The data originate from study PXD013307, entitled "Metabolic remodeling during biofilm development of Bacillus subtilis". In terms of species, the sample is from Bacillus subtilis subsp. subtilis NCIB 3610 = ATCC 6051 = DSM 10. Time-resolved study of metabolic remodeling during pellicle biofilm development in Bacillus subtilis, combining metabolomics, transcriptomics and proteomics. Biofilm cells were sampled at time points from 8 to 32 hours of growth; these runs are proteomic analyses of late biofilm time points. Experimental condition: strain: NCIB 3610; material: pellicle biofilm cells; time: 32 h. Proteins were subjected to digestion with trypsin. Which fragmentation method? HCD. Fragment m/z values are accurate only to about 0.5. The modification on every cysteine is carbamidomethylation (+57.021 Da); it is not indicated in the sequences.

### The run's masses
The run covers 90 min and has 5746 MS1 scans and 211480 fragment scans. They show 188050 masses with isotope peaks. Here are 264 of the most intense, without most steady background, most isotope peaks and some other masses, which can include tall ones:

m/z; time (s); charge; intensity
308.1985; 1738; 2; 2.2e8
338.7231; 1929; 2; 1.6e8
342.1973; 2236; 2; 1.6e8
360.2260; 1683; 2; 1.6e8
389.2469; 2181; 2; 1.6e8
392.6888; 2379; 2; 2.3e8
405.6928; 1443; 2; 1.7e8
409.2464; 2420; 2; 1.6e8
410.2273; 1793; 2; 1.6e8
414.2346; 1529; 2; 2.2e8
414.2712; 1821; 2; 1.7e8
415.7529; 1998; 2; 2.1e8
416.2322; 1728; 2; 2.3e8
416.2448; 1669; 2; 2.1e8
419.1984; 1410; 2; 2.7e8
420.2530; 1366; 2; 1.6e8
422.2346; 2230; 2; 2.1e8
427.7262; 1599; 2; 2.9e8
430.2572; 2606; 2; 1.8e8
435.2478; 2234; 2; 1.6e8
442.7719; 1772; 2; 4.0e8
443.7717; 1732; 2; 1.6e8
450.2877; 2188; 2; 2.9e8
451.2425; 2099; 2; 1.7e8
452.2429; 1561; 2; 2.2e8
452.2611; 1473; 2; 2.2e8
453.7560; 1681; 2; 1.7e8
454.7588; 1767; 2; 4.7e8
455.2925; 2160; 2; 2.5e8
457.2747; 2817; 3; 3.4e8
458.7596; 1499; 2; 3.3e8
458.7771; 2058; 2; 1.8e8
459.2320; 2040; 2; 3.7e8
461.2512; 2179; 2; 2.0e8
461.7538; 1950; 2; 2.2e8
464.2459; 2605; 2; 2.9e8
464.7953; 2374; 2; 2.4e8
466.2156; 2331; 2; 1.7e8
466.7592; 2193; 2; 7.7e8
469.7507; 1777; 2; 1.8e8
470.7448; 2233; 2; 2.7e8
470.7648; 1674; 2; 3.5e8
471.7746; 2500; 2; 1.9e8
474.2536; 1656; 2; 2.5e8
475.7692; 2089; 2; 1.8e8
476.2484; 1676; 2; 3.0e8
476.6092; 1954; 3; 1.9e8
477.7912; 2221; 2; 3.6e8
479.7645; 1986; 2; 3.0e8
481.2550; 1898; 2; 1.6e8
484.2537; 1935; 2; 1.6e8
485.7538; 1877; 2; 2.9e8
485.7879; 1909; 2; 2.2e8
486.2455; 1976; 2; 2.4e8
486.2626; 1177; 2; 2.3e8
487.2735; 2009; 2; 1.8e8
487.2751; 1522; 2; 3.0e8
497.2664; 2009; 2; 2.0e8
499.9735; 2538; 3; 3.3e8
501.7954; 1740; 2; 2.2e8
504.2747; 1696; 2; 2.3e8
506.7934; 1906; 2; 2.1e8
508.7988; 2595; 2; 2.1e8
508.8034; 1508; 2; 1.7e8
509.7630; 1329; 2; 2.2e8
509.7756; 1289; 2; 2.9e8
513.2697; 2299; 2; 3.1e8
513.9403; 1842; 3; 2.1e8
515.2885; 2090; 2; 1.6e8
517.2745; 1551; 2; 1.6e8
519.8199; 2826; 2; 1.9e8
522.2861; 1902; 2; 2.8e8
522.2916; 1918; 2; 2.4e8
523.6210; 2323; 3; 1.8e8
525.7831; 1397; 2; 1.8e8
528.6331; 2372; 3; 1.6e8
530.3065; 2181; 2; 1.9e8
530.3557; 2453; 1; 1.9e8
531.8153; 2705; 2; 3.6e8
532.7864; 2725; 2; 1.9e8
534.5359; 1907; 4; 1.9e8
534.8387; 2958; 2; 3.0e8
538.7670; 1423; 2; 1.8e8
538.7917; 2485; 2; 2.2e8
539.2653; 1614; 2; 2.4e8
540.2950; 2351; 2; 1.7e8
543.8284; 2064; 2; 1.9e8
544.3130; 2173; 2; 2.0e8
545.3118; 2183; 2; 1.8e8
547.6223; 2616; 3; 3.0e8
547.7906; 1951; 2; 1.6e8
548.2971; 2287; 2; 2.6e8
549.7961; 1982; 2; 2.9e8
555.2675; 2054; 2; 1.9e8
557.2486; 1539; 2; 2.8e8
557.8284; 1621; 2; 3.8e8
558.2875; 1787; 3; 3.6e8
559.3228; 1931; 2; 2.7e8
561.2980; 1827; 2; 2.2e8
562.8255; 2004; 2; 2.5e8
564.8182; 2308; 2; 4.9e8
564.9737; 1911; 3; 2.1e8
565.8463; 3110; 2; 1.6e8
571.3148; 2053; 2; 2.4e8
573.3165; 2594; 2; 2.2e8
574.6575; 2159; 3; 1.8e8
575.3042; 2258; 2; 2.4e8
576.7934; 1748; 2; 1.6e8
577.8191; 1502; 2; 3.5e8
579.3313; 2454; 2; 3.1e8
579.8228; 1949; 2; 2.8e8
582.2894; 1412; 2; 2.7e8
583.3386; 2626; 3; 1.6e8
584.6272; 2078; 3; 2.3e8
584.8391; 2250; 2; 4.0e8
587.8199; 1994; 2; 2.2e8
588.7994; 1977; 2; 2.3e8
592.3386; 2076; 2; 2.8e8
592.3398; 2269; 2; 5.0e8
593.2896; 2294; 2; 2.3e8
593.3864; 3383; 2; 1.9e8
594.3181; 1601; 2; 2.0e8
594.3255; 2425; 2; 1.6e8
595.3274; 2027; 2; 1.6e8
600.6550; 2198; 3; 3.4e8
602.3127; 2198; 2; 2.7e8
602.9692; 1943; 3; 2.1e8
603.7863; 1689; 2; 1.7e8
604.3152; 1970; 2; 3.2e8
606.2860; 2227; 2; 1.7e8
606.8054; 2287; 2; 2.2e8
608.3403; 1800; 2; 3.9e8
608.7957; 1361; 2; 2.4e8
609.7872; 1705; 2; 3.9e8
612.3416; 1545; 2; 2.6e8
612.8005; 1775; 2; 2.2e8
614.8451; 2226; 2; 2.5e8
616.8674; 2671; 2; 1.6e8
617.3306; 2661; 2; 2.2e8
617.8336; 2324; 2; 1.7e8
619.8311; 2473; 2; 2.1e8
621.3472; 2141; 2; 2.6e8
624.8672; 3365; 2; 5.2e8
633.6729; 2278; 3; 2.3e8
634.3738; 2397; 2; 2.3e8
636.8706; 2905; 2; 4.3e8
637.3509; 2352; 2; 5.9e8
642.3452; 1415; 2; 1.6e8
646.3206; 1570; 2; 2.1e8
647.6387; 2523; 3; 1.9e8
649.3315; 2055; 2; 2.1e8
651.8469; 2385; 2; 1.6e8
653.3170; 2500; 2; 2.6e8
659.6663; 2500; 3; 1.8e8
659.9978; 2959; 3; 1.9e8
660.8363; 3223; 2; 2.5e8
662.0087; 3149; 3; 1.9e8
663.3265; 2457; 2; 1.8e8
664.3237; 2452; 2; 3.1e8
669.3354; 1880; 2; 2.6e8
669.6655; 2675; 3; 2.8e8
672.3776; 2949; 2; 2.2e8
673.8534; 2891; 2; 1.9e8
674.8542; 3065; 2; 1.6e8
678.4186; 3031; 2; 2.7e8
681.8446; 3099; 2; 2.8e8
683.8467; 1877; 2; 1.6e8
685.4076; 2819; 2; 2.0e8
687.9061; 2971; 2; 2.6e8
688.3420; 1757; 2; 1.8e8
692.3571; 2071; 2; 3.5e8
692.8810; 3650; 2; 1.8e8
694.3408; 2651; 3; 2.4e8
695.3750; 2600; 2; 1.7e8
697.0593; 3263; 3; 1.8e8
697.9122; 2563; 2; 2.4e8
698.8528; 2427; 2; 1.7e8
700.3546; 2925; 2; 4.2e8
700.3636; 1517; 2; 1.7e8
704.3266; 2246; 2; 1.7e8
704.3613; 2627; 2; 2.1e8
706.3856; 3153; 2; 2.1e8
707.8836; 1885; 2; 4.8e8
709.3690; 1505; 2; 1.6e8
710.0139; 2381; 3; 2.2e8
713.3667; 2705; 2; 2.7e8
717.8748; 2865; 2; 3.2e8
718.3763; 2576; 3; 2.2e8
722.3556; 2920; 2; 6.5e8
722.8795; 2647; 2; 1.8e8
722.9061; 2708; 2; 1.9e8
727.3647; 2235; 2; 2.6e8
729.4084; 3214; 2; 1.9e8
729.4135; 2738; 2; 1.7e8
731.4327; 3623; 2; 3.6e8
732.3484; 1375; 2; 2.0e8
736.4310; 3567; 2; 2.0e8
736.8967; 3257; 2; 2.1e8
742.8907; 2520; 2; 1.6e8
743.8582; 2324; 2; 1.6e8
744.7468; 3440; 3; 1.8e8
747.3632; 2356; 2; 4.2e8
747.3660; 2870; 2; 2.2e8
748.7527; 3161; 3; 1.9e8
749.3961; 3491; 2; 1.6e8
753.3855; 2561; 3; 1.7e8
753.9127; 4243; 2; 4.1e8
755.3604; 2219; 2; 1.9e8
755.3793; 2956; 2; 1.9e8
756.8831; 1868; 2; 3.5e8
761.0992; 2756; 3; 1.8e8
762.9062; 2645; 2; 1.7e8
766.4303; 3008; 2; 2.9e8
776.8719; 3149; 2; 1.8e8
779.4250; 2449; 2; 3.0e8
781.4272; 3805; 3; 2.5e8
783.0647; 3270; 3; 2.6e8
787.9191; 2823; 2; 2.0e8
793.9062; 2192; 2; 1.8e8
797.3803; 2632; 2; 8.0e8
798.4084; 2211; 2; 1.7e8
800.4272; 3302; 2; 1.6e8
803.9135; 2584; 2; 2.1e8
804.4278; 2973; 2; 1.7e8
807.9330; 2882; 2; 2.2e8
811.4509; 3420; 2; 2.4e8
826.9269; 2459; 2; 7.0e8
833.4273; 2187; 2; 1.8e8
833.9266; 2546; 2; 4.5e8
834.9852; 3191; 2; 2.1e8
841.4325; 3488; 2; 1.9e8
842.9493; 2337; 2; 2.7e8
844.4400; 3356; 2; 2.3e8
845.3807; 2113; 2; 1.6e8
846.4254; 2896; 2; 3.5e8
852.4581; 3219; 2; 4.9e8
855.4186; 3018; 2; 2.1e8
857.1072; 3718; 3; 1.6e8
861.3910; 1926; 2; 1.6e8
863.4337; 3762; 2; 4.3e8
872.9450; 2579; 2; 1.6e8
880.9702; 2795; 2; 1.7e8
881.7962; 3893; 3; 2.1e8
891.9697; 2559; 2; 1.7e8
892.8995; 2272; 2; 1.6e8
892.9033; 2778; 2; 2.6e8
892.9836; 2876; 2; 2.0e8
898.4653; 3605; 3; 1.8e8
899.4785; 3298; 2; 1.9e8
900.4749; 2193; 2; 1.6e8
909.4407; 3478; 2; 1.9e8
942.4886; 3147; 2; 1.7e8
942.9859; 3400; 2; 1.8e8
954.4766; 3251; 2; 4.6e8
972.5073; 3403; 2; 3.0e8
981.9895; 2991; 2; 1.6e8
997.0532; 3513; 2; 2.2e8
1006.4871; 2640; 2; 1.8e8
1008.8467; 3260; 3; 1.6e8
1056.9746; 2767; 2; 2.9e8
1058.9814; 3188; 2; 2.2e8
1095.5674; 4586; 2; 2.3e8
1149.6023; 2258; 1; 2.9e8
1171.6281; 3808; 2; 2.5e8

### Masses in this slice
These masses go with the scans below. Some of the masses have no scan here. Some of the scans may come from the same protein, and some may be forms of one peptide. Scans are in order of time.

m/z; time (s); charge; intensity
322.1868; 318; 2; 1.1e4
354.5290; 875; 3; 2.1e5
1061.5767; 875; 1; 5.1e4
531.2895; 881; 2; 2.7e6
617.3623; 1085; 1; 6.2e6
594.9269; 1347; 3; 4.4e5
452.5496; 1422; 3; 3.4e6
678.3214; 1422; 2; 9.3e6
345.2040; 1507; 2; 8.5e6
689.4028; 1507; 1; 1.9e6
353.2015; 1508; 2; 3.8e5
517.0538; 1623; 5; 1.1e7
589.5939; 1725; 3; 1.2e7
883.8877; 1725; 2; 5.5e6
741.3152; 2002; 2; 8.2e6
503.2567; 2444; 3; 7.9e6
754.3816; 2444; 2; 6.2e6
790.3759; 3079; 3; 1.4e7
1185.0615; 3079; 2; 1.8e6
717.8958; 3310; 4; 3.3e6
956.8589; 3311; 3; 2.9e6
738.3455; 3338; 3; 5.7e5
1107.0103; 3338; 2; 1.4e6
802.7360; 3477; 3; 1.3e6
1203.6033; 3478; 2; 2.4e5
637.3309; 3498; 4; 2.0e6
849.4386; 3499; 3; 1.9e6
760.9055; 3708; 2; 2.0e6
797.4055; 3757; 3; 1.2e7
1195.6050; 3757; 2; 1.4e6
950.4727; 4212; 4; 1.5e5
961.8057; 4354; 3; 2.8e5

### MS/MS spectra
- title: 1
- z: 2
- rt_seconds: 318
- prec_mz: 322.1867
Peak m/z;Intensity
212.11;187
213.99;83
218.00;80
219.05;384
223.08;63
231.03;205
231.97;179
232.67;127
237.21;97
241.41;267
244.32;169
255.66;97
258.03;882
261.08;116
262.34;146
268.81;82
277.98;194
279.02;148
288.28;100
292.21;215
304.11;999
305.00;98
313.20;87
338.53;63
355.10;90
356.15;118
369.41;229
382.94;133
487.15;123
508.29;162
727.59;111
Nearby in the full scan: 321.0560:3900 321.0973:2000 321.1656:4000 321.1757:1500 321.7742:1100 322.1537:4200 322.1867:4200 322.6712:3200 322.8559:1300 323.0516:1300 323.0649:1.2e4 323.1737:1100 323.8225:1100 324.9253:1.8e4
Peaks accounted for: -
Ranked matches: not identified

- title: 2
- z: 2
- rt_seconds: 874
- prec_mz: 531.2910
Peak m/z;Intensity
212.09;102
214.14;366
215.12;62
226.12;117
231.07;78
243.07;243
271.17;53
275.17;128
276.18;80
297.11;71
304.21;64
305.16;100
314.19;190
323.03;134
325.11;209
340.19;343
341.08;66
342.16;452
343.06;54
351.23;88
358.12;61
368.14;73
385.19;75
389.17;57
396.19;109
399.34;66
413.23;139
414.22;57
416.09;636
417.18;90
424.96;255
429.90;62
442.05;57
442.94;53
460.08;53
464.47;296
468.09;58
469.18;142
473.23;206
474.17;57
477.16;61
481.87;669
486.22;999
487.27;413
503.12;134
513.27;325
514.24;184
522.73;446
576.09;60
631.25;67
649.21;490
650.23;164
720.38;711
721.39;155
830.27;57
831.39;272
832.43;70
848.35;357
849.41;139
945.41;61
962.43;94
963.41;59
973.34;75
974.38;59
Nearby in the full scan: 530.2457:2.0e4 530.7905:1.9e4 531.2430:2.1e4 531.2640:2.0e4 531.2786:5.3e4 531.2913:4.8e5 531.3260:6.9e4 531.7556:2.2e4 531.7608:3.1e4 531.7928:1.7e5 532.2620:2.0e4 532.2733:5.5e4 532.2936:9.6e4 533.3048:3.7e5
Peaks accounted for: 486.22 [y4] | 720.38 [y6] | 481.87 [y8++] | 649.21 [y5] | 342.16 [b3] | 522.73 [precursor-H2O++] | 487.27 [y4 iso1] | 214.14 [b2] | 848.35 [y7] | 831.39 [y7-NH3] | 424.96 [y7++] | 325.11 [b3-NH3] | 314.19 [a3] | 650.23 [y5 iso1] | 721.39 [y6 iso1] | 469.18 [y4-NH3] | 849.41 [y7 iso1] | 413.23 [b4] | 275.17 [y2] | 396.19 [b4-NH3] | 962.43 [y8] | 385.19 [a4] | 832.43 [y7-NH3 iso1] | 945.41 [y8-NH3] | 963.41 [y8 iso1] | 389.17 [y3]
Ranked matches:
#1 VNQAYPNKK: 0.99
Source protein: Uncharacterized phosphatase PhoE (phoE, O07617)

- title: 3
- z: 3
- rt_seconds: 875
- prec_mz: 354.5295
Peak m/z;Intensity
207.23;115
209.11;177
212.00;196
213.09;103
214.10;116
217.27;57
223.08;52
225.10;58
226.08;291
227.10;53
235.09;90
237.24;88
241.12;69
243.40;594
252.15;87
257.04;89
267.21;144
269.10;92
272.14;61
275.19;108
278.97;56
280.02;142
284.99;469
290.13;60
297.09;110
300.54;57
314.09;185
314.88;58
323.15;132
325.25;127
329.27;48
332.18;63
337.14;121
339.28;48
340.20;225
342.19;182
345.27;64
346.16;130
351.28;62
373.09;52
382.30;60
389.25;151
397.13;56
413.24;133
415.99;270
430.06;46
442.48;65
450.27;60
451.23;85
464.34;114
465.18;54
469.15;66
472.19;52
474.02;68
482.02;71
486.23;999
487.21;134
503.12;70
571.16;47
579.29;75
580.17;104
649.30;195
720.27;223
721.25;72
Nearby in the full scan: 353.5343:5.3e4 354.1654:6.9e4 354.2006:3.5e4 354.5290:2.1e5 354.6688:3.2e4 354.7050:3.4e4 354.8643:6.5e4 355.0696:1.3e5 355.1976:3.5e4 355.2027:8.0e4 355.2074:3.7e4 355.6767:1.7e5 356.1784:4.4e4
The same neutral mass as scan 2, in a different charge state and at about the same time. Shared peaks include scan 2's b2, b3, b4, y2, y3, y4 and y5.
Peaks accounted for: 486.23 [y4] | 243.40 [y4++] | 649.30 [y5] | 314.09 [a3] | 342.19 [b3] | 389.25 [y3] | 487.21 [y4 iso1] | 413.24 [b4] | 325.25 [y5++] | 337.14 [b6++] | 214.10 [b2] | 207.23 [b4++] | 275.19 [y2]
Ranked matches:
#1 VNQAYPNKK: 0.99
Source protein: Uncharacterized phosphatase PhoE (phoE, O07617)

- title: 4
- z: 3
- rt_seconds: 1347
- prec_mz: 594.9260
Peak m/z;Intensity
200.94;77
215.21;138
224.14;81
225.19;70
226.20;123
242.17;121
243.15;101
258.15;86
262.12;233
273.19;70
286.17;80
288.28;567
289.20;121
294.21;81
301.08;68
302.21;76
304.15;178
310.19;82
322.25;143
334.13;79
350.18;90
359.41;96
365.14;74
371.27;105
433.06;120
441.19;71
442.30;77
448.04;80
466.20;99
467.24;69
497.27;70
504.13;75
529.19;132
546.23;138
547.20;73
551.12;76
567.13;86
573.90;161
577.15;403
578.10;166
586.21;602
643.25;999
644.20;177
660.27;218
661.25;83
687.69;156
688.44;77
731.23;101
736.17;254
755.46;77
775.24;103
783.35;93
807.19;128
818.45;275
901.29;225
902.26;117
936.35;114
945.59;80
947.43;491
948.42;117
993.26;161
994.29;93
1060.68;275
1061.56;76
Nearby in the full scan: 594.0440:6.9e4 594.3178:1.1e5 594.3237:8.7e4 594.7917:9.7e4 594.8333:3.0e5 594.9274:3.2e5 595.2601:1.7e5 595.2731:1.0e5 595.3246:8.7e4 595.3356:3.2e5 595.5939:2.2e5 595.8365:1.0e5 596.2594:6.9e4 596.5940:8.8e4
Peaks accounted for: 643.25 [y5] | 818.45 [y14-H2O++] | 736.17 [b6] | 304.15 [y2] | 644.20 [y5 iso1] | 993.26 [b9] | 322.25 [y5++] | 546.23 [y4] | 529.19 [y4-NH3] | 807.19 [b7] | 433.06 [y3] | 936.35 [b8] | 731.23 [b13-H2O++] | 994.29 [b9 iso1] | 258.15 [a2] | 200.94 [b3++] | 497.27 [b9++]
Ranked matches:
#1 ERDYGDAEGM(ox)PLEER: 0.99
Source protein: Uncharacterized phosphatase PhoE (phoE, O07617)

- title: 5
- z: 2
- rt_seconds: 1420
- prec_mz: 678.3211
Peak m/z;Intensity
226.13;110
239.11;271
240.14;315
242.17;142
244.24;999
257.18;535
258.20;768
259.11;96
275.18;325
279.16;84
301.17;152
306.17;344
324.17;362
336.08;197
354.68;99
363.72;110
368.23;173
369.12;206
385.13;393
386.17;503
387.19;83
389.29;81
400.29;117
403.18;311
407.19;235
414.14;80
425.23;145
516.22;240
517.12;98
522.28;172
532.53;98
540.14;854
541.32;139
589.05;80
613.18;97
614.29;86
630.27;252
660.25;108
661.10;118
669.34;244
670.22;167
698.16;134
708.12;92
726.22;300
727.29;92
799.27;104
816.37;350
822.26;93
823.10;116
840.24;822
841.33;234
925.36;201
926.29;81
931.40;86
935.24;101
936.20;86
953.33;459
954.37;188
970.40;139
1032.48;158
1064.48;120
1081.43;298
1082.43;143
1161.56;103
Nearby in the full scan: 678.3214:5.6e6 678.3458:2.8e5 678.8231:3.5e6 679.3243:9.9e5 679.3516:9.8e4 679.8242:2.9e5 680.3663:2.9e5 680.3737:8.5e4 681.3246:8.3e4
Peaks accounted for: 540.14 [b5] | 840.24 [b7] | 257.18 [y2-H2O] | 386.17 [y3-NH3] | 953.33 [b8] | 385.13 [y3-H2O] | 324.17 [b3] | 816.37 [y6] | 275.18 [y2] | 403.18 [y3] | 726.22 [b6] | 1081.43 [b9] | 630.27 [y5] | 669.34 [precursor-H2O++] | 516.22 [y4] | 407.19 [b4-H2O] | 841.33 [b7 iso1] | 925.36 [a8] | 954.37 [b8 iso1] | 1032.48 [y8] | 425.23 [b4] | 1082.43 [b9 iso1] | 541.32 [b5 iso1] | 1064.48 [b9-NH3] | 363.72 [b6++] | 1161.56 [y9] | 517.12 [y4 iso1] | 822.26 [b7-H2O] | 727.29 [b6 iso1] | 931.40 [y7] | 387.19 [y3-NH3 iso1]
Ranked matches:
#1 HGETDWNLQQK: 0.99
Source protein: Uncharacterized phosphatase PhoE (phoE, O07617)

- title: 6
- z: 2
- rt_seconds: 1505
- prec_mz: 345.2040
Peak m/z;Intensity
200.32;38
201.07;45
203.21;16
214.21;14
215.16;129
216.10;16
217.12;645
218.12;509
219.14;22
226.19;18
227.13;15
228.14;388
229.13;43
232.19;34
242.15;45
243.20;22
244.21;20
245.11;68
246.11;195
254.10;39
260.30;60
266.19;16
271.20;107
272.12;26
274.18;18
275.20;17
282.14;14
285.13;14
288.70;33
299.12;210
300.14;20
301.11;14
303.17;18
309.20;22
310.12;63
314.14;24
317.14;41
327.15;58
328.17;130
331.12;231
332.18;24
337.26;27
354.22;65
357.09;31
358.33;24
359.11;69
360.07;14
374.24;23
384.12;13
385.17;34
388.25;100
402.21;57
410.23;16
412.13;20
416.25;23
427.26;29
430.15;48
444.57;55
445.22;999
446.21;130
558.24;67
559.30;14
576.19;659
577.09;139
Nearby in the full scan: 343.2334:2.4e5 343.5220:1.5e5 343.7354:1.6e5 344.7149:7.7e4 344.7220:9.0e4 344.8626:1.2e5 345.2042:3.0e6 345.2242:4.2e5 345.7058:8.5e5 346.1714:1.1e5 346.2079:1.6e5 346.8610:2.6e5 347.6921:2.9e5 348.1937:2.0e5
Peaks accounted for: 445.22 [y5] | 576.19 [y6] | 217.12 [a2] | 218.12 [y2] | 331.12 [y3] | 577.09 [y6 iso1] | 446.21 [y5 iso1] | 388.25 [y4] | 359.11 [b4] | 245.11 [b2] | 201.07 [y2-NH3] | 314.14 [y3-NH3] | 360.07 [b4 iso1]
Ranked matches:
#1 LMGGLAK: 0.98
Source protein: Uncharacterized phosphatase PhoE (phoE, O07617)

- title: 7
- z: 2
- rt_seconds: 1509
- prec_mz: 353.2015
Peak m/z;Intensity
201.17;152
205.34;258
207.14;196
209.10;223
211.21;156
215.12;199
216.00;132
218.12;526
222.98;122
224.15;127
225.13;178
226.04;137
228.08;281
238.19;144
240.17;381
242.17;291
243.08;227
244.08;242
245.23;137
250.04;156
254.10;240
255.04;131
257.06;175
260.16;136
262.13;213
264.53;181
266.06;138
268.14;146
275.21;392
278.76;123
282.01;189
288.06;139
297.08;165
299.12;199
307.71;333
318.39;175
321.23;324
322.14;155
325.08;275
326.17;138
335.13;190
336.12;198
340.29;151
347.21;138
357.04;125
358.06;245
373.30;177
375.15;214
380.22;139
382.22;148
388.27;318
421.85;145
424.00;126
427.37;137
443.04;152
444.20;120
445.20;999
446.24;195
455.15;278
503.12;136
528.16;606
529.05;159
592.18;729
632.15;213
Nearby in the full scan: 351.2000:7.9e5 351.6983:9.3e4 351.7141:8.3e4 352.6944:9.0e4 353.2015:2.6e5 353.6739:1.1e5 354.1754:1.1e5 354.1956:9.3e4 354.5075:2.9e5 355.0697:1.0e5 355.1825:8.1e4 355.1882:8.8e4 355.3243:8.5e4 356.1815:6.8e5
Relative to scan 6, this peptide measures about 16.00 Da heavier. Recurring here: that scan's y2, y4 and y5. Moved by the same mass: that scan's b4 to 375.15, y6 to 592.18.
Peaks accounted for: 445.20 [y5] | 592.18 [y6] | 218.12 [y2] | 388.27 [y4] | 375.15 [b4] | 446.24 [y5 iso1]
Ranked matches:
#1 LM(ox)GGLAK: 0.95
Source protein: Uncharacterized phosphatase PhoE (phoE, O07617)

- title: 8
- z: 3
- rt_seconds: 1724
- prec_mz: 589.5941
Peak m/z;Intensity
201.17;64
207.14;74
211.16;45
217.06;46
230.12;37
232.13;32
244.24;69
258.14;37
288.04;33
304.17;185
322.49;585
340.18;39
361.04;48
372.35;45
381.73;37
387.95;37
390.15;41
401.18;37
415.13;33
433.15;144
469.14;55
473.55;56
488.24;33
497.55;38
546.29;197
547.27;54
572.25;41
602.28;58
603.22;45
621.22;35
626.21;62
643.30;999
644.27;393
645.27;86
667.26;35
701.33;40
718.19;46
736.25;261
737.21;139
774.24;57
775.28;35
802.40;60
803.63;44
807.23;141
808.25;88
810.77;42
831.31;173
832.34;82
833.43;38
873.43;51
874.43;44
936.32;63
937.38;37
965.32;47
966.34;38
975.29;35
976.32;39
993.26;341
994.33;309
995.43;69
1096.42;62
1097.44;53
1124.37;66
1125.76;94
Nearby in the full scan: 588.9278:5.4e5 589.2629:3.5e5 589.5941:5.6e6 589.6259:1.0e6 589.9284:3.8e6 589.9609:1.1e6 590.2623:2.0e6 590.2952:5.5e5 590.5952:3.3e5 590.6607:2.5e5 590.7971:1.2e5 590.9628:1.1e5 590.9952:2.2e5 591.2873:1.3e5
Compared with scan 4, the neutral mass is about 16.00 Da lighter. The peaks in common include scan 4's b7, b8, b9, y2, y3, y4, y5 and y5++.
Peaks accounted for: 643.30 [y5] | 322.49 [y5++] | 644.27 [y5 iso1] | 993.26 [b9] | 736.25 [b6] | 546.29 [y4] | 304.17 [y2] | 831.31 [y7] | 433.15 [y3] | 807.23 [b7] | 737.21 [b6 iso1] | 808.25 [b7 iso1] | 832.34 [y7 iso1] | 1124.37 [b10] | 936.32 [b8] | 774.24 [y6] | 547.27 [y4 iso1] | 217.06 [y3++] | 718.19 [b6-H2O] | 976.32 [b9-NH3] | 937.38 [b8 iso1] | 401.18 [b3] | 258.14 [a2] | 621.22 [b5] | 775.28 [y6 iso1] | 975.29 [b9-H2O] | 415.13 [y3-H2O]
Ranked matches:
#1 ERDYGDAEGMPLEER: 0.99
Source protein: Uncharacterized phosphatase PhoE (phoE, O07617)

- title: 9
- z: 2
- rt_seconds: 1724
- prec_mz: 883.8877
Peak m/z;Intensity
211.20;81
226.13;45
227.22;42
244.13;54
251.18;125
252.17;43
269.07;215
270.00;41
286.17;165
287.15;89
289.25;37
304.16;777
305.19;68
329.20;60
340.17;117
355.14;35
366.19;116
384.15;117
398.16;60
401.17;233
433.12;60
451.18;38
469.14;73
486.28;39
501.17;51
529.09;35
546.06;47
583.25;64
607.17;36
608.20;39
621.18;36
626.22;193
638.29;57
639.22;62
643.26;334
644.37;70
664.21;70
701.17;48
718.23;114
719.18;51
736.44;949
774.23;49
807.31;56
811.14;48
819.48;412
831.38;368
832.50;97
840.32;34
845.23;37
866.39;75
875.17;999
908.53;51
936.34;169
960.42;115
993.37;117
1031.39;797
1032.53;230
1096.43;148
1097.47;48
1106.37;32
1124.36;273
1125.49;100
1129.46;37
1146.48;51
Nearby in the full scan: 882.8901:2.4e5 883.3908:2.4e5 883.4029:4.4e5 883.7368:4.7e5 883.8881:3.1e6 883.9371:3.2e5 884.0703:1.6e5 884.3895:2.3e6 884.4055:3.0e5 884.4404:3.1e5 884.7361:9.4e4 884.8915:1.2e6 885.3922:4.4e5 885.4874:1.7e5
Same neutral mass as scan 8, in a different charge state and at about the same time. The peaks in common include that scan's b8, b9, b10, y2, y3, y5, y6 and y7.
Peaks accounted for: 875.17 [precursor-H2O++] | 736.44 [b6] | 1031.39 [y9] | 304.16 [y2] | 819.48 [y14++] | 831.38 [y7] | 643.26 [y5] | 1124.36 [b10] | 401.17 [b3] | 1032.53 [y9 iso1] | 269.07 [b2-NH3] | 626.22 [y5-NH3] | 936.34 [b8] | 286.17 [b2] | 1096.43 [a10] | 993.37 [b9] | 384.15 [b3-NH3] | 960.42 [y8] | 718.23 [b6-H2O] | 1125.49 [b10 iso1] | 832.50 [y7 iso1] | 644.37 [y5 iso1] | 433.12 [y3] | 807.31 [b7] | 1146.48 [y10] | 774.23 [y6] | 1129.46 [y10-NH3] | 621.18 [b5] | 1106.37 [b10-H2O]
Ranked matches:
#1 ERDYGDAEGMPLEER: 0.99
Source protein: Uncharacterized phosphatase PhoE (phoE, O07617)

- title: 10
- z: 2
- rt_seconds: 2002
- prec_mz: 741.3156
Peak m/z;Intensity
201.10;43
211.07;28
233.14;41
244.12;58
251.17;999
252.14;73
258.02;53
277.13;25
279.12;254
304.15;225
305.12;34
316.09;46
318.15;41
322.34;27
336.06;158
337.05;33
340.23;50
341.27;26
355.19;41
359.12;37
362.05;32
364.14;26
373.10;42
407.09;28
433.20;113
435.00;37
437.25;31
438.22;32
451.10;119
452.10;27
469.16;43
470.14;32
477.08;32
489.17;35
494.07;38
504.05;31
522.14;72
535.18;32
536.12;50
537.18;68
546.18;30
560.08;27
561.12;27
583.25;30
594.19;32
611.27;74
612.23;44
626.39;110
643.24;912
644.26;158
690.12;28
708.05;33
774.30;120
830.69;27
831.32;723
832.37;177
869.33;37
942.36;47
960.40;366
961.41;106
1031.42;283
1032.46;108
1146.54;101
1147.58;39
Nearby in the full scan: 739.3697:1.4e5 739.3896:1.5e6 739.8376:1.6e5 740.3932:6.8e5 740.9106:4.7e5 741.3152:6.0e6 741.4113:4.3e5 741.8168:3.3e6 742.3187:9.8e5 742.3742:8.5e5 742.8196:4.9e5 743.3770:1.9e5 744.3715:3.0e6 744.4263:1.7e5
Relative to scan 8, this peptide measures about 285.14 Da lighter. Shared peaks include scan 8's y2, y3, y4, y5, y6 and y7. Moved by the same mass: that scan's b5 to 336.06 (b3 here), b6 to 451.10 (b4 here), b7 to 522.14 (b5 here).
Peaks accounted for: 251.17 [a2] | 643.24 [y5] | 831.32 [y7] | 960.40 [y8] | 1031.42 [y9] | 279.12 [b2] | 304.15 [y2] | 832.37 [y7 iso1] | 336.06 [b3] | 644.26 [y5 iso1] | 774.30 [y6] | 451.10 [b4] | 433.20 [y3] | 1032.46 [y9 iso1] | 961.41 [y8 iso1] | 1146.54 [y10] | 522.14 [b5] | 942.36 [y8-H2O] | 318.15 [b3-H2O] | 1147.58 [y10 iso1] | 494.07 [a5] | 504.05 [b5-H2O] | 546.18 [y4] | 690.12 [b7-H2O] | 452.10 [b4 iso1]
Ranked matches:
#1 DYGDAEGMPLEER: 0.99
Source protein: Uncharacterized phosphatase PhoE (phoE, O07617)

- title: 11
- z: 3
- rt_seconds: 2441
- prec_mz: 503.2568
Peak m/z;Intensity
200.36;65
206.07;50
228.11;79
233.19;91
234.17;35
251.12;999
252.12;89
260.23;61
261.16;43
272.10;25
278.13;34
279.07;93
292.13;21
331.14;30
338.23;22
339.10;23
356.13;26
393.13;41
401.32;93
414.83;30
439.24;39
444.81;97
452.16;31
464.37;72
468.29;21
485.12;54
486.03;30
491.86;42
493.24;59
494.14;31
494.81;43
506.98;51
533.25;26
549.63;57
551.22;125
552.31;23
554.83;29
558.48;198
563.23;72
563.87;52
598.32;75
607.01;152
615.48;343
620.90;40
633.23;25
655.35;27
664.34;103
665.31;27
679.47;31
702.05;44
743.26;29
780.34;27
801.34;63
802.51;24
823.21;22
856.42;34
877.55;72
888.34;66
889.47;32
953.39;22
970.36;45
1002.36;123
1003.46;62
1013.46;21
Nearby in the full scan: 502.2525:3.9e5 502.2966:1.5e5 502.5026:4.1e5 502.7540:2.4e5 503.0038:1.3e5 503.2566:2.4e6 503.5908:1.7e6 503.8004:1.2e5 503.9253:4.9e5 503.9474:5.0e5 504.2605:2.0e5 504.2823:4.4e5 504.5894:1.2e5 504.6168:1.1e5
Peaks accounted for: 251.12 [a2] | 615.48 [y11++] | 558.48 [y10++] | 551.22 [y5] | 1002.36 [y9] | 664.34 [y6] | 444.81 [y8++] | 279.07 [b2] | 401.32 [y7++] | 464.37 [y4] | 888.34 [y8] | 801.34 [y7] | 1003.46 [y9 iso1] | 260.23 [y2] | 393.13 [b3] | 889.47 [y8 iso1] | 665.31 [y6 iso1] | 533.25 [y5-H2O] | 802.51 [y7 iso1] | 552.31 [y5 iso1]
Ranked matches:
#1 DYNINSHLSGFIK: 0.99
Source protein: Uncharacterized phosphatase PhoE (phoE, O07617)

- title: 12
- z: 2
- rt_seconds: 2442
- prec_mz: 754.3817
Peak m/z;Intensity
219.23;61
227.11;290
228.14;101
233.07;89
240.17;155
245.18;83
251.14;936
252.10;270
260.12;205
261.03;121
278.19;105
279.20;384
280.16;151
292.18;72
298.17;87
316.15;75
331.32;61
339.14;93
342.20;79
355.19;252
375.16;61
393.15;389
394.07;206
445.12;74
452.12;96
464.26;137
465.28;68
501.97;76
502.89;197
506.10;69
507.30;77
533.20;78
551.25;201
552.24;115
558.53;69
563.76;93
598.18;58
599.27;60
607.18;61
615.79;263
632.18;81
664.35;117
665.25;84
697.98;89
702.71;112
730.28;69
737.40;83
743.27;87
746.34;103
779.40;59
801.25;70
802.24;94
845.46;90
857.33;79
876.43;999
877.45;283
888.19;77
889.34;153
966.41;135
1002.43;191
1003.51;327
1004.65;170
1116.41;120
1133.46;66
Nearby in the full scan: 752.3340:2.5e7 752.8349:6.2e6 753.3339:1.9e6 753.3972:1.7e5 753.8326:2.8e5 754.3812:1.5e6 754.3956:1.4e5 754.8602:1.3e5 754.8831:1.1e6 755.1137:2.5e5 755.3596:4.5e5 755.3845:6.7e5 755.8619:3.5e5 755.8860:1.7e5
The same neutral mass as scan 11, in a different charge state and at about the same time. Shared peaks include that scan's b2, b3, y2, y4, y5, y6 and y9.
Peaks accounted for: 251.14 [a2] | 393.15 [b3] | 279.20 [b2] | 260.12 [y2] | 551.25 [y5] | 1002.43 [y9] | 464.26 [y4] | 664.35 [y6] | 533.20 [y5-H2O] | 501.97 [y9++] | 506.10 [b4] | 375.16 [b3-H2O]
Ranked matches:
#1 DYNINSHLSGFIK: 0.99
Source protein: Uncharacterized phosphatase PhoE (phoE, O07617)

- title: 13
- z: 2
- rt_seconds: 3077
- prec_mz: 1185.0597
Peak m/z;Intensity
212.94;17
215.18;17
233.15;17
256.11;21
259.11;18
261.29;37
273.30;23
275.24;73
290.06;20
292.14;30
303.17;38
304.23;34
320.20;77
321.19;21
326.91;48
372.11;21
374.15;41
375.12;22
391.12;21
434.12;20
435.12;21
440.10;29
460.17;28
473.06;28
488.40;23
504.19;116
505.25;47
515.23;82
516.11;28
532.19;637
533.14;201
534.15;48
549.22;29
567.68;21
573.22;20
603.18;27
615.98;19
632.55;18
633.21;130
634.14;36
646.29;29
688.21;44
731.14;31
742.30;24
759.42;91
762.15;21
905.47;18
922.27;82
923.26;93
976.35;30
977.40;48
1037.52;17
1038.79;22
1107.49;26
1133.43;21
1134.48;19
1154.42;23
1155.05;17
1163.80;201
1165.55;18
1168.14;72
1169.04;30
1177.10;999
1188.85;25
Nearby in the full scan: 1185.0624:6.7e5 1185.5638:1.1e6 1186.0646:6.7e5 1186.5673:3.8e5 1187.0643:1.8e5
Peaks accounted for: 532.19 [b4] | 533.14 [b4 iso1] | 633.21 [y5] | 504.19 [y4] | 759.42 [b6] | 515.23 [b4-NH3] | 922.27 [b7] | 320.20 [b2] | 505.25 [y4 iso1] | 374.15 [y3-NH3] | 303.17 [b2-NH3] | 634.14 [y5 iso1] | 292.14 [a2] | 976.35 [y8] | 646.29 [b5] | 516.11 [b4-NH3 iso1] | 742.30 [b6-NH3] | 762.15 [y6] | 391.12 [y3] | 1133.43 [b9] | 290.06 [y2]
Ranked matches:
#1 RYPDNIYPNMETLEELTDR: 0.99
Source protein: Uncharacterized phosphatase PhoE (phoE, O07617)

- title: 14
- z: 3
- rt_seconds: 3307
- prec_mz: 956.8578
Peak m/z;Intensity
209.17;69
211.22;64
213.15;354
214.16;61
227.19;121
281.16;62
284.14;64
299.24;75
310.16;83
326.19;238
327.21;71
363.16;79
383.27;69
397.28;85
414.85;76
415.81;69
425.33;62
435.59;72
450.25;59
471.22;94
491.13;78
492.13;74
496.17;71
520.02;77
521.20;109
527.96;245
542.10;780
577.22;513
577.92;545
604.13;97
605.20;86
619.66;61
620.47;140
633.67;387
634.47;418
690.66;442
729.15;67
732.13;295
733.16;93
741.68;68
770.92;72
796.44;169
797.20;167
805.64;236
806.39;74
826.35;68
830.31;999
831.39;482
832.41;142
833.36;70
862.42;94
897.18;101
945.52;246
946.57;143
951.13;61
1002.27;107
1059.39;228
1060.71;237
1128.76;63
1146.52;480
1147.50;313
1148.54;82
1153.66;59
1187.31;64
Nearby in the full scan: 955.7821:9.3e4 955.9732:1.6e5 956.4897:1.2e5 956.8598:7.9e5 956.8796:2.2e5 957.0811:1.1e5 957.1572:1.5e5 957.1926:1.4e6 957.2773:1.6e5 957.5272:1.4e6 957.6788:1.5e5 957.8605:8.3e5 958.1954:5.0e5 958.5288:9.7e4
Peaks accounted for: 830.31 [y7] | 542.10 [b11++] | 577.22 [b12++] | 831.39 [y7 iso1] | 1146.52 [y11] | 690.66 [b14++] | 633.67 [b13++ or b6] | 213.15 [b2] | 1147.50 [y11 iso1] | 732.13 [b15-H2O++] | 945.52 [y8 or b10] | 326.19 [b3] | 805.64 [b16++] | 1059.39 [y10] | 796.44 [b16-H2O++] | 1002.27 [y9] | 604.13 [y5 or b18+++] | 862.42 [b17++] | 397.28 [a4] | 363.16 [y3] | 491.13 [y4] | 496.17 [b5] | 1187.31 [y23++] | 425.33 [b4] | 1153.66 [b12]
Ranked matches:
#1 VLIVAHGAAIHALLTEISGGDPELQSTR: 0.99
Source protein: Uncharacterized phosphatase PhoE (phoE, O07617)

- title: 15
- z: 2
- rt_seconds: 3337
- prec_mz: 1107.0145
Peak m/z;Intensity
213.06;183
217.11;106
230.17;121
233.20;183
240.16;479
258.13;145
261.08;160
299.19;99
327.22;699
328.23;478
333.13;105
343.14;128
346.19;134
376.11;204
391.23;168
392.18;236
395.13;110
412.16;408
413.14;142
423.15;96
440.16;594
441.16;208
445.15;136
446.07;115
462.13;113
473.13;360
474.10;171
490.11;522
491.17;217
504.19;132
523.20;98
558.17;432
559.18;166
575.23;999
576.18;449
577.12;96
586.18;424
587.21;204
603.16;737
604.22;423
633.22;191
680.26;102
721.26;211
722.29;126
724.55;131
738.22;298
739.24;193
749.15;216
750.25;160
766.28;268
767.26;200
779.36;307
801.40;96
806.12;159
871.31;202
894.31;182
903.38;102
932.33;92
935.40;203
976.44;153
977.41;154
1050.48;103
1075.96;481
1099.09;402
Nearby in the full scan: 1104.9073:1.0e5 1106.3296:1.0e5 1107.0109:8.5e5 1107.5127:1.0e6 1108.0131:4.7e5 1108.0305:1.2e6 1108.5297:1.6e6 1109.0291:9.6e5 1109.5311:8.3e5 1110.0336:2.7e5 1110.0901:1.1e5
Against scan 13, this peptide measures about 156.09 Da lighter. The peaks in common include scan 13's y3, y4, y5 and y8. Moved by the same mass: scan 13's b4 to 376.11 (b3 here), b5 to 490.11 (b4 here), b6 to 603.16 (b5 here), b7 to 766.28 (b6 here), b9 to 977.41 (b8 here).
Peaks accounted for: 575.23 [a5] | 603.16 [b5] | 490.11 [b4] | 586.18 [b5-NH3] | 473.13 [b4-NH3] | 738.22 [a6] | 766.28 [b6] | 491.17 [b4 iso1] | 749.15 [b6-NH3] | 587.21 [b5-NH3 iso1] | 376.11 [b3] | 633.22 [y5] | 233.20 [a2] | 391.23 [y3] | 261.08 [b2] | 977.41 [b8] | 976.44 [y8] | 504.19 [y4] | 724.55 [y12++] | 462.13 [a4]
Ranked matches:
#1 YPDNIYPNMETLEELTDR: 0.90
Source protein: Uncharacterized phosphatase PhoE (phoE, O07617)

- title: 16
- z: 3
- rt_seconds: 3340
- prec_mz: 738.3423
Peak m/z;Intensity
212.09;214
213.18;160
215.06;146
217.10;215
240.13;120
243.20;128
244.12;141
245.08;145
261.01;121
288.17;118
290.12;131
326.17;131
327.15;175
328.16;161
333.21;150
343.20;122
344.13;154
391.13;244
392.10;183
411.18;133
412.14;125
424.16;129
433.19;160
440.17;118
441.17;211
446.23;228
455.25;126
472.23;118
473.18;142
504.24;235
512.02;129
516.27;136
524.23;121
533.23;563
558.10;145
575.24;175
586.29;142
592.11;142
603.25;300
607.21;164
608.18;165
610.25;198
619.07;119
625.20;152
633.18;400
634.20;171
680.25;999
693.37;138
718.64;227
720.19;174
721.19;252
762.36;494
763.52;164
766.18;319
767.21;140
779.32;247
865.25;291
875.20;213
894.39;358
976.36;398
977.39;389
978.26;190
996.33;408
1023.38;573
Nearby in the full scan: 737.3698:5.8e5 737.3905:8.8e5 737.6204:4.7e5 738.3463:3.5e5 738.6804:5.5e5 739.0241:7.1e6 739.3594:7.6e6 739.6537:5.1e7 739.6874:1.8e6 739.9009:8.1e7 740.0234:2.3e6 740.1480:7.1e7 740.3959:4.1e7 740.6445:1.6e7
The same neutral mass as scan 15, at another charge and at about the same time. Shared peaks include that scan's b2, b5, b6, y3, y4, y5 and y8.
Peaks accounted for: 762.36 [y6] | 633.18 [y5] | 976.36 [y8] | 766.18 [b6] | 603.25 [b5] | 391.13 [y3] | 504.24 [y4] | 875.20 [y7] | 634.20 [y5 iso1] | 763.52 [y6 iso1] | 767.21 [b6 iso1] | 290.12 [y2] | 261.01 [b2] | 619.07 [y10++ or b10++]
Ranked matches:
#1 YPDNIYPNMETLEELTDR: 0.99
Source protein: Uncharacterized phosphatase PhoE (phoE, O07617)

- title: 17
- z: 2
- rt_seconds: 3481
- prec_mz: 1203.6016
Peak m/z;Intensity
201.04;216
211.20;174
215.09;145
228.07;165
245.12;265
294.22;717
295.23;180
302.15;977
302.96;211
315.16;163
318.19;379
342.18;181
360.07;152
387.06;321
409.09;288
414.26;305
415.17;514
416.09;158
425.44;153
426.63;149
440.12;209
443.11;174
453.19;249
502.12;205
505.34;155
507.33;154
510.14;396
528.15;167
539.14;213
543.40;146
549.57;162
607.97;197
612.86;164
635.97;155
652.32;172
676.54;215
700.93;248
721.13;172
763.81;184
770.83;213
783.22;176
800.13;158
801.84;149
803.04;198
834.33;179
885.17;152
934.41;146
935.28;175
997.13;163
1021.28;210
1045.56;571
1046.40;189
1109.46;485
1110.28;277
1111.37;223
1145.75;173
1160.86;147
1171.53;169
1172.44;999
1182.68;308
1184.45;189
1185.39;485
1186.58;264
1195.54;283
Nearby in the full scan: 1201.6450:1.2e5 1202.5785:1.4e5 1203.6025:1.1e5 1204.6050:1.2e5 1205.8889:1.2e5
Peaks accounted for: 302.15 [b3] | 294.22 [y2] | 415.17 [b4] | 1109.46 [y9] | 510.14 [b5-H2O] | 409.09 [y3] | 1110.28 [y9 iso1] | 1184.45 [b10] | 783.22 [y6-NH3] | 528.15 [b5] | 416.09 [b4 iso1] | 800.13 [y6] | 934.41 [b8]
Ranked matches:
#1 TAEIINEYLHLPIVEM(ox)DDFK: 0.90
Source protein: Uncharacterized phosphatase PhoE (phoE, O07617)

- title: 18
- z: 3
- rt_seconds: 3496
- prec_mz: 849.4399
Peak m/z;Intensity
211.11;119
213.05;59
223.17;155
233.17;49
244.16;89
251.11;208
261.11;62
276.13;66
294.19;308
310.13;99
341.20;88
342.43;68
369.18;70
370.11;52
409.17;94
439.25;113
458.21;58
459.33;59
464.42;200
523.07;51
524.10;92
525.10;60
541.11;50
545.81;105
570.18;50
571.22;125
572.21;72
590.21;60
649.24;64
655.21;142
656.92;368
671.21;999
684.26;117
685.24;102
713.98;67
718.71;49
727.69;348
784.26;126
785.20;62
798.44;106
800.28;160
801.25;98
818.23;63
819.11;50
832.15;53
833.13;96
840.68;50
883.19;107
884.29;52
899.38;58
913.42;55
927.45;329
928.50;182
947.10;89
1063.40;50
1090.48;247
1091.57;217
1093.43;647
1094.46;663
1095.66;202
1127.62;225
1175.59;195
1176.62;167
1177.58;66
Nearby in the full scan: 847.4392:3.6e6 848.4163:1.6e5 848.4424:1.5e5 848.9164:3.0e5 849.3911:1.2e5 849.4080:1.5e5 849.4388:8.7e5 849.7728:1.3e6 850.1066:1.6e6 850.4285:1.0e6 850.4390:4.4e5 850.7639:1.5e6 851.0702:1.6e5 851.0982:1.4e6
Peaks accounted for: 671.21 [b11++] | 1093.43 [y9] | 727.69 [b12++] | 927.45 [b8] | 294.19 [y2] | 1090.48 [b9] | 1091.57 [b9 iso1] | 464.42 [b8++] | 928.50 [b8 iso1] | 655.21 [y5] | 784.26 [y6] | 571.22 [b5] | 684.26 [b6] | 883.19 [y7] | 798.44 [b7] | 545.81 [b9++] | 409.17 [y3] | 524.10 [y4] | 276.13 [y2-H2O] | 785.20 [y6 iso1] | 899.38 [a8] | 458.21 [b4] | 884.29 [y7 iso1]
Ranked matches:
#1 RTAEIINEYLHLPIVEMDDFK: 0.99
Source protein: Uncharacterized phosphatase PhoE (phoE, O07617)

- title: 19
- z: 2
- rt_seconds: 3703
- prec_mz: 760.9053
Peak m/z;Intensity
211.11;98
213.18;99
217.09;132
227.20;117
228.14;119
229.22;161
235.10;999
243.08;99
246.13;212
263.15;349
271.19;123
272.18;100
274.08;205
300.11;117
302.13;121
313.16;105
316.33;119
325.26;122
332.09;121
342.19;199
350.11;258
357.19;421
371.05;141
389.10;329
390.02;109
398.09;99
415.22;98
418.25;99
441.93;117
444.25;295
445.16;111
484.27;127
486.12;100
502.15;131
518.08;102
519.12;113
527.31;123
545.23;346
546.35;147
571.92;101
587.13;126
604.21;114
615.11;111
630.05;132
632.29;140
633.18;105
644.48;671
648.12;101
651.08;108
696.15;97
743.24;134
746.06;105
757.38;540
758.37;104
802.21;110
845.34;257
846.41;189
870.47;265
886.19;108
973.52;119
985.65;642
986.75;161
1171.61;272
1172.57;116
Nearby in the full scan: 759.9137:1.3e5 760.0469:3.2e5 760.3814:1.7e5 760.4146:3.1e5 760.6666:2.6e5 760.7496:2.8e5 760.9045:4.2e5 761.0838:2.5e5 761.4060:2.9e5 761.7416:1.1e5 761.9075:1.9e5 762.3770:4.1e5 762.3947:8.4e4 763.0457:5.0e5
Peaks accounted for: 235.10 [a2] | 644.48 [y6] | 985.65 [y9] | 757.38 [y7] | 357.19 [y3] | 263.15 [b2] | 545.23 [y5] | 444.25 [y4] | 1171.61 [y10] | 870.47 [y8] | 350.11 [b3] | 986.75 [y9 iso1] | 546.35 [y5 iso1] | 630.05 [y11++] | 527.31 [y5-H2O] | 332.09 [b3-H2O] | 1172.57 [y10 iso1] | 445.16 [y4 iso1] | 651.08 [b5] | 758.37 [y7 iso1] | 518.08 [b4-H2O] | 243.08 [y2-NH3]
Ranked matches:
#1 DFSWDIIVTSPLK: 0.99
Source protein: Uncharacterized phosphatase PhoE (phoE, O07617)

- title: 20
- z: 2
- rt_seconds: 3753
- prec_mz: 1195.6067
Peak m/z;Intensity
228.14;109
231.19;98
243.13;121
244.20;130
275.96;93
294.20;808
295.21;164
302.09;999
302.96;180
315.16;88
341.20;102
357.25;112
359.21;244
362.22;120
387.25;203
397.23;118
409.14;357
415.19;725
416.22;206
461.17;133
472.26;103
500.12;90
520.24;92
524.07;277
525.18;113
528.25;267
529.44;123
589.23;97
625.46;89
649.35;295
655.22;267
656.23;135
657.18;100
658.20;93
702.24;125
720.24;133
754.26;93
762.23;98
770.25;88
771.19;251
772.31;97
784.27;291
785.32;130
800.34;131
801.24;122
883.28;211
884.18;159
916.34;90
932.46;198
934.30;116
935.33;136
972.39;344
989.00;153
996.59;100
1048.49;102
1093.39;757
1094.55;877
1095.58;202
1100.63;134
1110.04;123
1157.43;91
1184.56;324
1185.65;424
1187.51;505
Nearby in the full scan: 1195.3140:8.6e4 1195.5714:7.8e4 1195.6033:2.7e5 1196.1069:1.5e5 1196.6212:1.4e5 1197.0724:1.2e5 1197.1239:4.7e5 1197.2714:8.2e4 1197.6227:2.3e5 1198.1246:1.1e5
Compared with scan 17, the neutral mass is about 15.99 Da lighter. Recurring here: that scan's b3, b4, b5, b10, y2 and y3. Shifted by that mass: scan 17's y6 to 784.27, y9 to 1093.39.
Peaks accounted for: 302.09 [b3] | 294.20 [y2] | 1093.39 [y9] | 415.19 [b4] | 1187.51 [precursor-NH3++] | 409.14 [y3] | 1184.56 [b10] | 784.27 [y6] | 524.07 [y4] | 655.22 [y5] | 528.25 [b5] | 771.19 [b7] | 883.28 [y7] | 416.22 [b4 iso1] | 387.25 [a4] | 656.23 [y5 iso1] | 785.32 [y6 iso1] | 529.44 [b5 iso1] | 397.23 [b4-H2O] | 525.18 [y4 iso1] | 772.31 [b7 iso1] | 754.26 [b7-NH3] | 916.34 [b8-H2O]
Ranked matches:
#1 TAEIINEYLHLPIVEMDDFK: 0.99
Source protein: Uncharacterized phosphatase PhoE (phoE, O07617)

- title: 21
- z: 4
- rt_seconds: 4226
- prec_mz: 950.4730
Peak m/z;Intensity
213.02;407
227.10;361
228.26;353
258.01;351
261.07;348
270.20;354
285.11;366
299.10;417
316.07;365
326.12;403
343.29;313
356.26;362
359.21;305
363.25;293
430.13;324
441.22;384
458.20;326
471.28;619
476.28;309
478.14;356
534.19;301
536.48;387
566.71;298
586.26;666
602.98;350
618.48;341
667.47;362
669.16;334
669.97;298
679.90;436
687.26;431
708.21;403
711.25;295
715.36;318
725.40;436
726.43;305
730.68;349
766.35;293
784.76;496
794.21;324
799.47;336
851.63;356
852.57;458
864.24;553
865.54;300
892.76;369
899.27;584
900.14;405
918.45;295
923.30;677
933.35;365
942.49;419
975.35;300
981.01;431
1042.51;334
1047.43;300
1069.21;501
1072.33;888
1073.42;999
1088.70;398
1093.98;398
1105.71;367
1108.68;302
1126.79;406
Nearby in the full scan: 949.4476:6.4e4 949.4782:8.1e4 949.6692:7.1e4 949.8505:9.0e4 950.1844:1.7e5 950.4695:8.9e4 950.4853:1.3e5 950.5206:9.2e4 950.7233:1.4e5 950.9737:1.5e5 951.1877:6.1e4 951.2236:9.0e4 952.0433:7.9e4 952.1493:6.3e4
Peaks accounted for: 933.35 [y8] | 261.07 [y2 or b2] | 566.71 [y10++] | 766.35 [b6]
Ranked matches:
#1 YPDNIYPNMETLEELTDRLMGGLAKVNQAYPNK with an M+1 precursor: 0.30
#2 other: 0.70
Source protein: Uncharacterized phosphatase PhoE (phoE, O07617), if the peptide is right

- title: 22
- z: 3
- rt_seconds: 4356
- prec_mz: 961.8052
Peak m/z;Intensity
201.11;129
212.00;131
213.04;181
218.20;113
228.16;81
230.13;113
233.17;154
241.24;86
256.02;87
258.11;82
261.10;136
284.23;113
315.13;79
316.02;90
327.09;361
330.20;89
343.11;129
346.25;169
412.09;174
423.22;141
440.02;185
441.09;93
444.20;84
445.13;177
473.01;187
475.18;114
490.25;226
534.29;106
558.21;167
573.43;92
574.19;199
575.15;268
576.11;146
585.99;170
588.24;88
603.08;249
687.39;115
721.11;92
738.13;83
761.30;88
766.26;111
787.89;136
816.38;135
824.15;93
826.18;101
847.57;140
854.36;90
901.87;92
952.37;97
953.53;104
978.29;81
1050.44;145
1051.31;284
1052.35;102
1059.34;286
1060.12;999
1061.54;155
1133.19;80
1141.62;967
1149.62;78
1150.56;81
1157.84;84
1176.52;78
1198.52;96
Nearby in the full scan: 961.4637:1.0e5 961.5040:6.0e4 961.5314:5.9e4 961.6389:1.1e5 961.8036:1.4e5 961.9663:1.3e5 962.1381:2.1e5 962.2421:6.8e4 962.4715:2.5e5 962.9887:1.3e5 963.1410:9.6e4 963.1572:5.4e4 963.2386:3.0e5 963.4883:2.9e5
Relative to scan 15, the neutral mass is about 670.38 Da heavier. Recurring here: scan 15's b2, b4, b5 and b6. Moved by the same mass, divided by the ion's charge: that scan's y3 to 1061.54 (y10 here), y12++ to 1059.34 (y19++ here).
Peaks accounted for: 1059.34 [y19++] | 603.08 [b5] | 490.25 [b4] | 445.13 [y5] | 558.21 [y6-H2O] | 1061.54 [y10] | 261.10 [b2] | 218.20 [y2] | 766.26 [b6] | 824.15 [y15++] | 761.30 [y20+++]
Ranked matches:
#1 YPDNIYPNMETLEELTDRLMGGLAK: 0.99
Source protein: Uncharacterized phosphatase PhoE (phoE, O07617)

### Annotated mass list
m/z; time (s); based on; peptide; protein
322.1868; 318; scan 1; not assigned; -
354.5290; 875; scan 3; VNQAYPNKK; phoE
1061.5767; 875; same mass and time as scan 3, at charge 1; VNQAYPNKK; phoE
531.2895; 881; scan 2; VNQAYPNKK; phoE
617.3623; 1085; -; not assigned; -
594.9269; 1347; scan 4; ERDYGDAEGM(ox)PLEER; phoE
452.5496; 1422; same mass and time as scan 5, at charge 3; HGETDWNLQQK; phoE
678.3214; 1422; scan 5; HGETDWNLQQK; phoE
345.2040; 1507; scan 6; LMGGLAK; phoE
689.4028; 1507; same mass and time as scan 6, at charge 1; LMGGLAK; phoE
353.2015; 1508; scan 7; LM(ox)GGLAK; phoE
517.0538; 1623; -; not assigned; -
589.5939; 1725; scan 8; ERDYGDAEGMPLEER; phoE
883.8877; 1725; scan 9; ERDYGDAEGMPLEER; phoE
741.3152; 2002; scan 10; DYGDAEGMPLEER; phoE
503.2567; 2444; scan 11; DYNINSHLSGFIK; phoE
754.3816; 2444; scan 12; DYNINSHLSGFIK; phoE
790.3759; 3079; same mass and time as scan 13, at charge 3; RYPDNIYPNMETLEELTDR; phoE
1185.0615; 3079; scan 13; RYPDNIYPNMETLEELTDR; phoE
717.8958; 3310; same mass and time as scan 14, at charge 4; VLIVAHGAAIHALLTEISGGDPELQSTR; phoE
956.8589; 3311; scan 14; VLIVAHGAAIHALLTEISGGDPELQSTR; phoE
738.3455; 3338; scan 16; YPDNIYPNMETLEELTDR; phoE
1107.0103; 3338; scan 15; YPDNIYPNMETLEELTDR; phoE
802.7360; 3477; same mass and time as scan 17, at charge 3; TAEIINEYLHLPIVEM(ox)DDFK; phoE
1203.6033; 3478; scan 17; TAEIINEYLHLPIVEM(ox)DDFK; phoE
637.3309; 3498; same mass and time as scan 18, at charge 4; RTAEIINEYLHLPIVEMDDFK; phoE
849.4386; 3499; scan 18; RTAEIINEYLHLPIVEMDDFK; phoE
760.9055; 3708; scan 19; DFSWDIIVTSPLK; phoE
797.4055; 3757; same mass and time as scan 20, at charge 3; TAEIINEYLHLPIVEMDDFK; phoE
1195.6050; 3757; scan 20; TAEIINEYLHLPIVEMDDFK; phoE
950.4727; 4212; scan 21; YPDNIYPNMETLEELTDRLMGGLAKVNQAYPNK with an M+1 precursor (only a guess); phoE, if the peptide is right
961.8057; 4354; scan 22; YPDNIYPNMETLEELTDRLMGGLAK; phoE

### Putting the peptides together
- Scans 2, 3, 4, 5, 6, 7, 8, 9, 10, 11, 12, 13, 14, 15, 16, 17, 18, 19, 20 and 22: 13 peptides of Uncharacterized phosphatase PhoE (phoE, O07617). These scans cover residues 9-19, 45-57, 61-96, 99-161 and 181-193 of its 193 residues. Scan 21 may belong here too.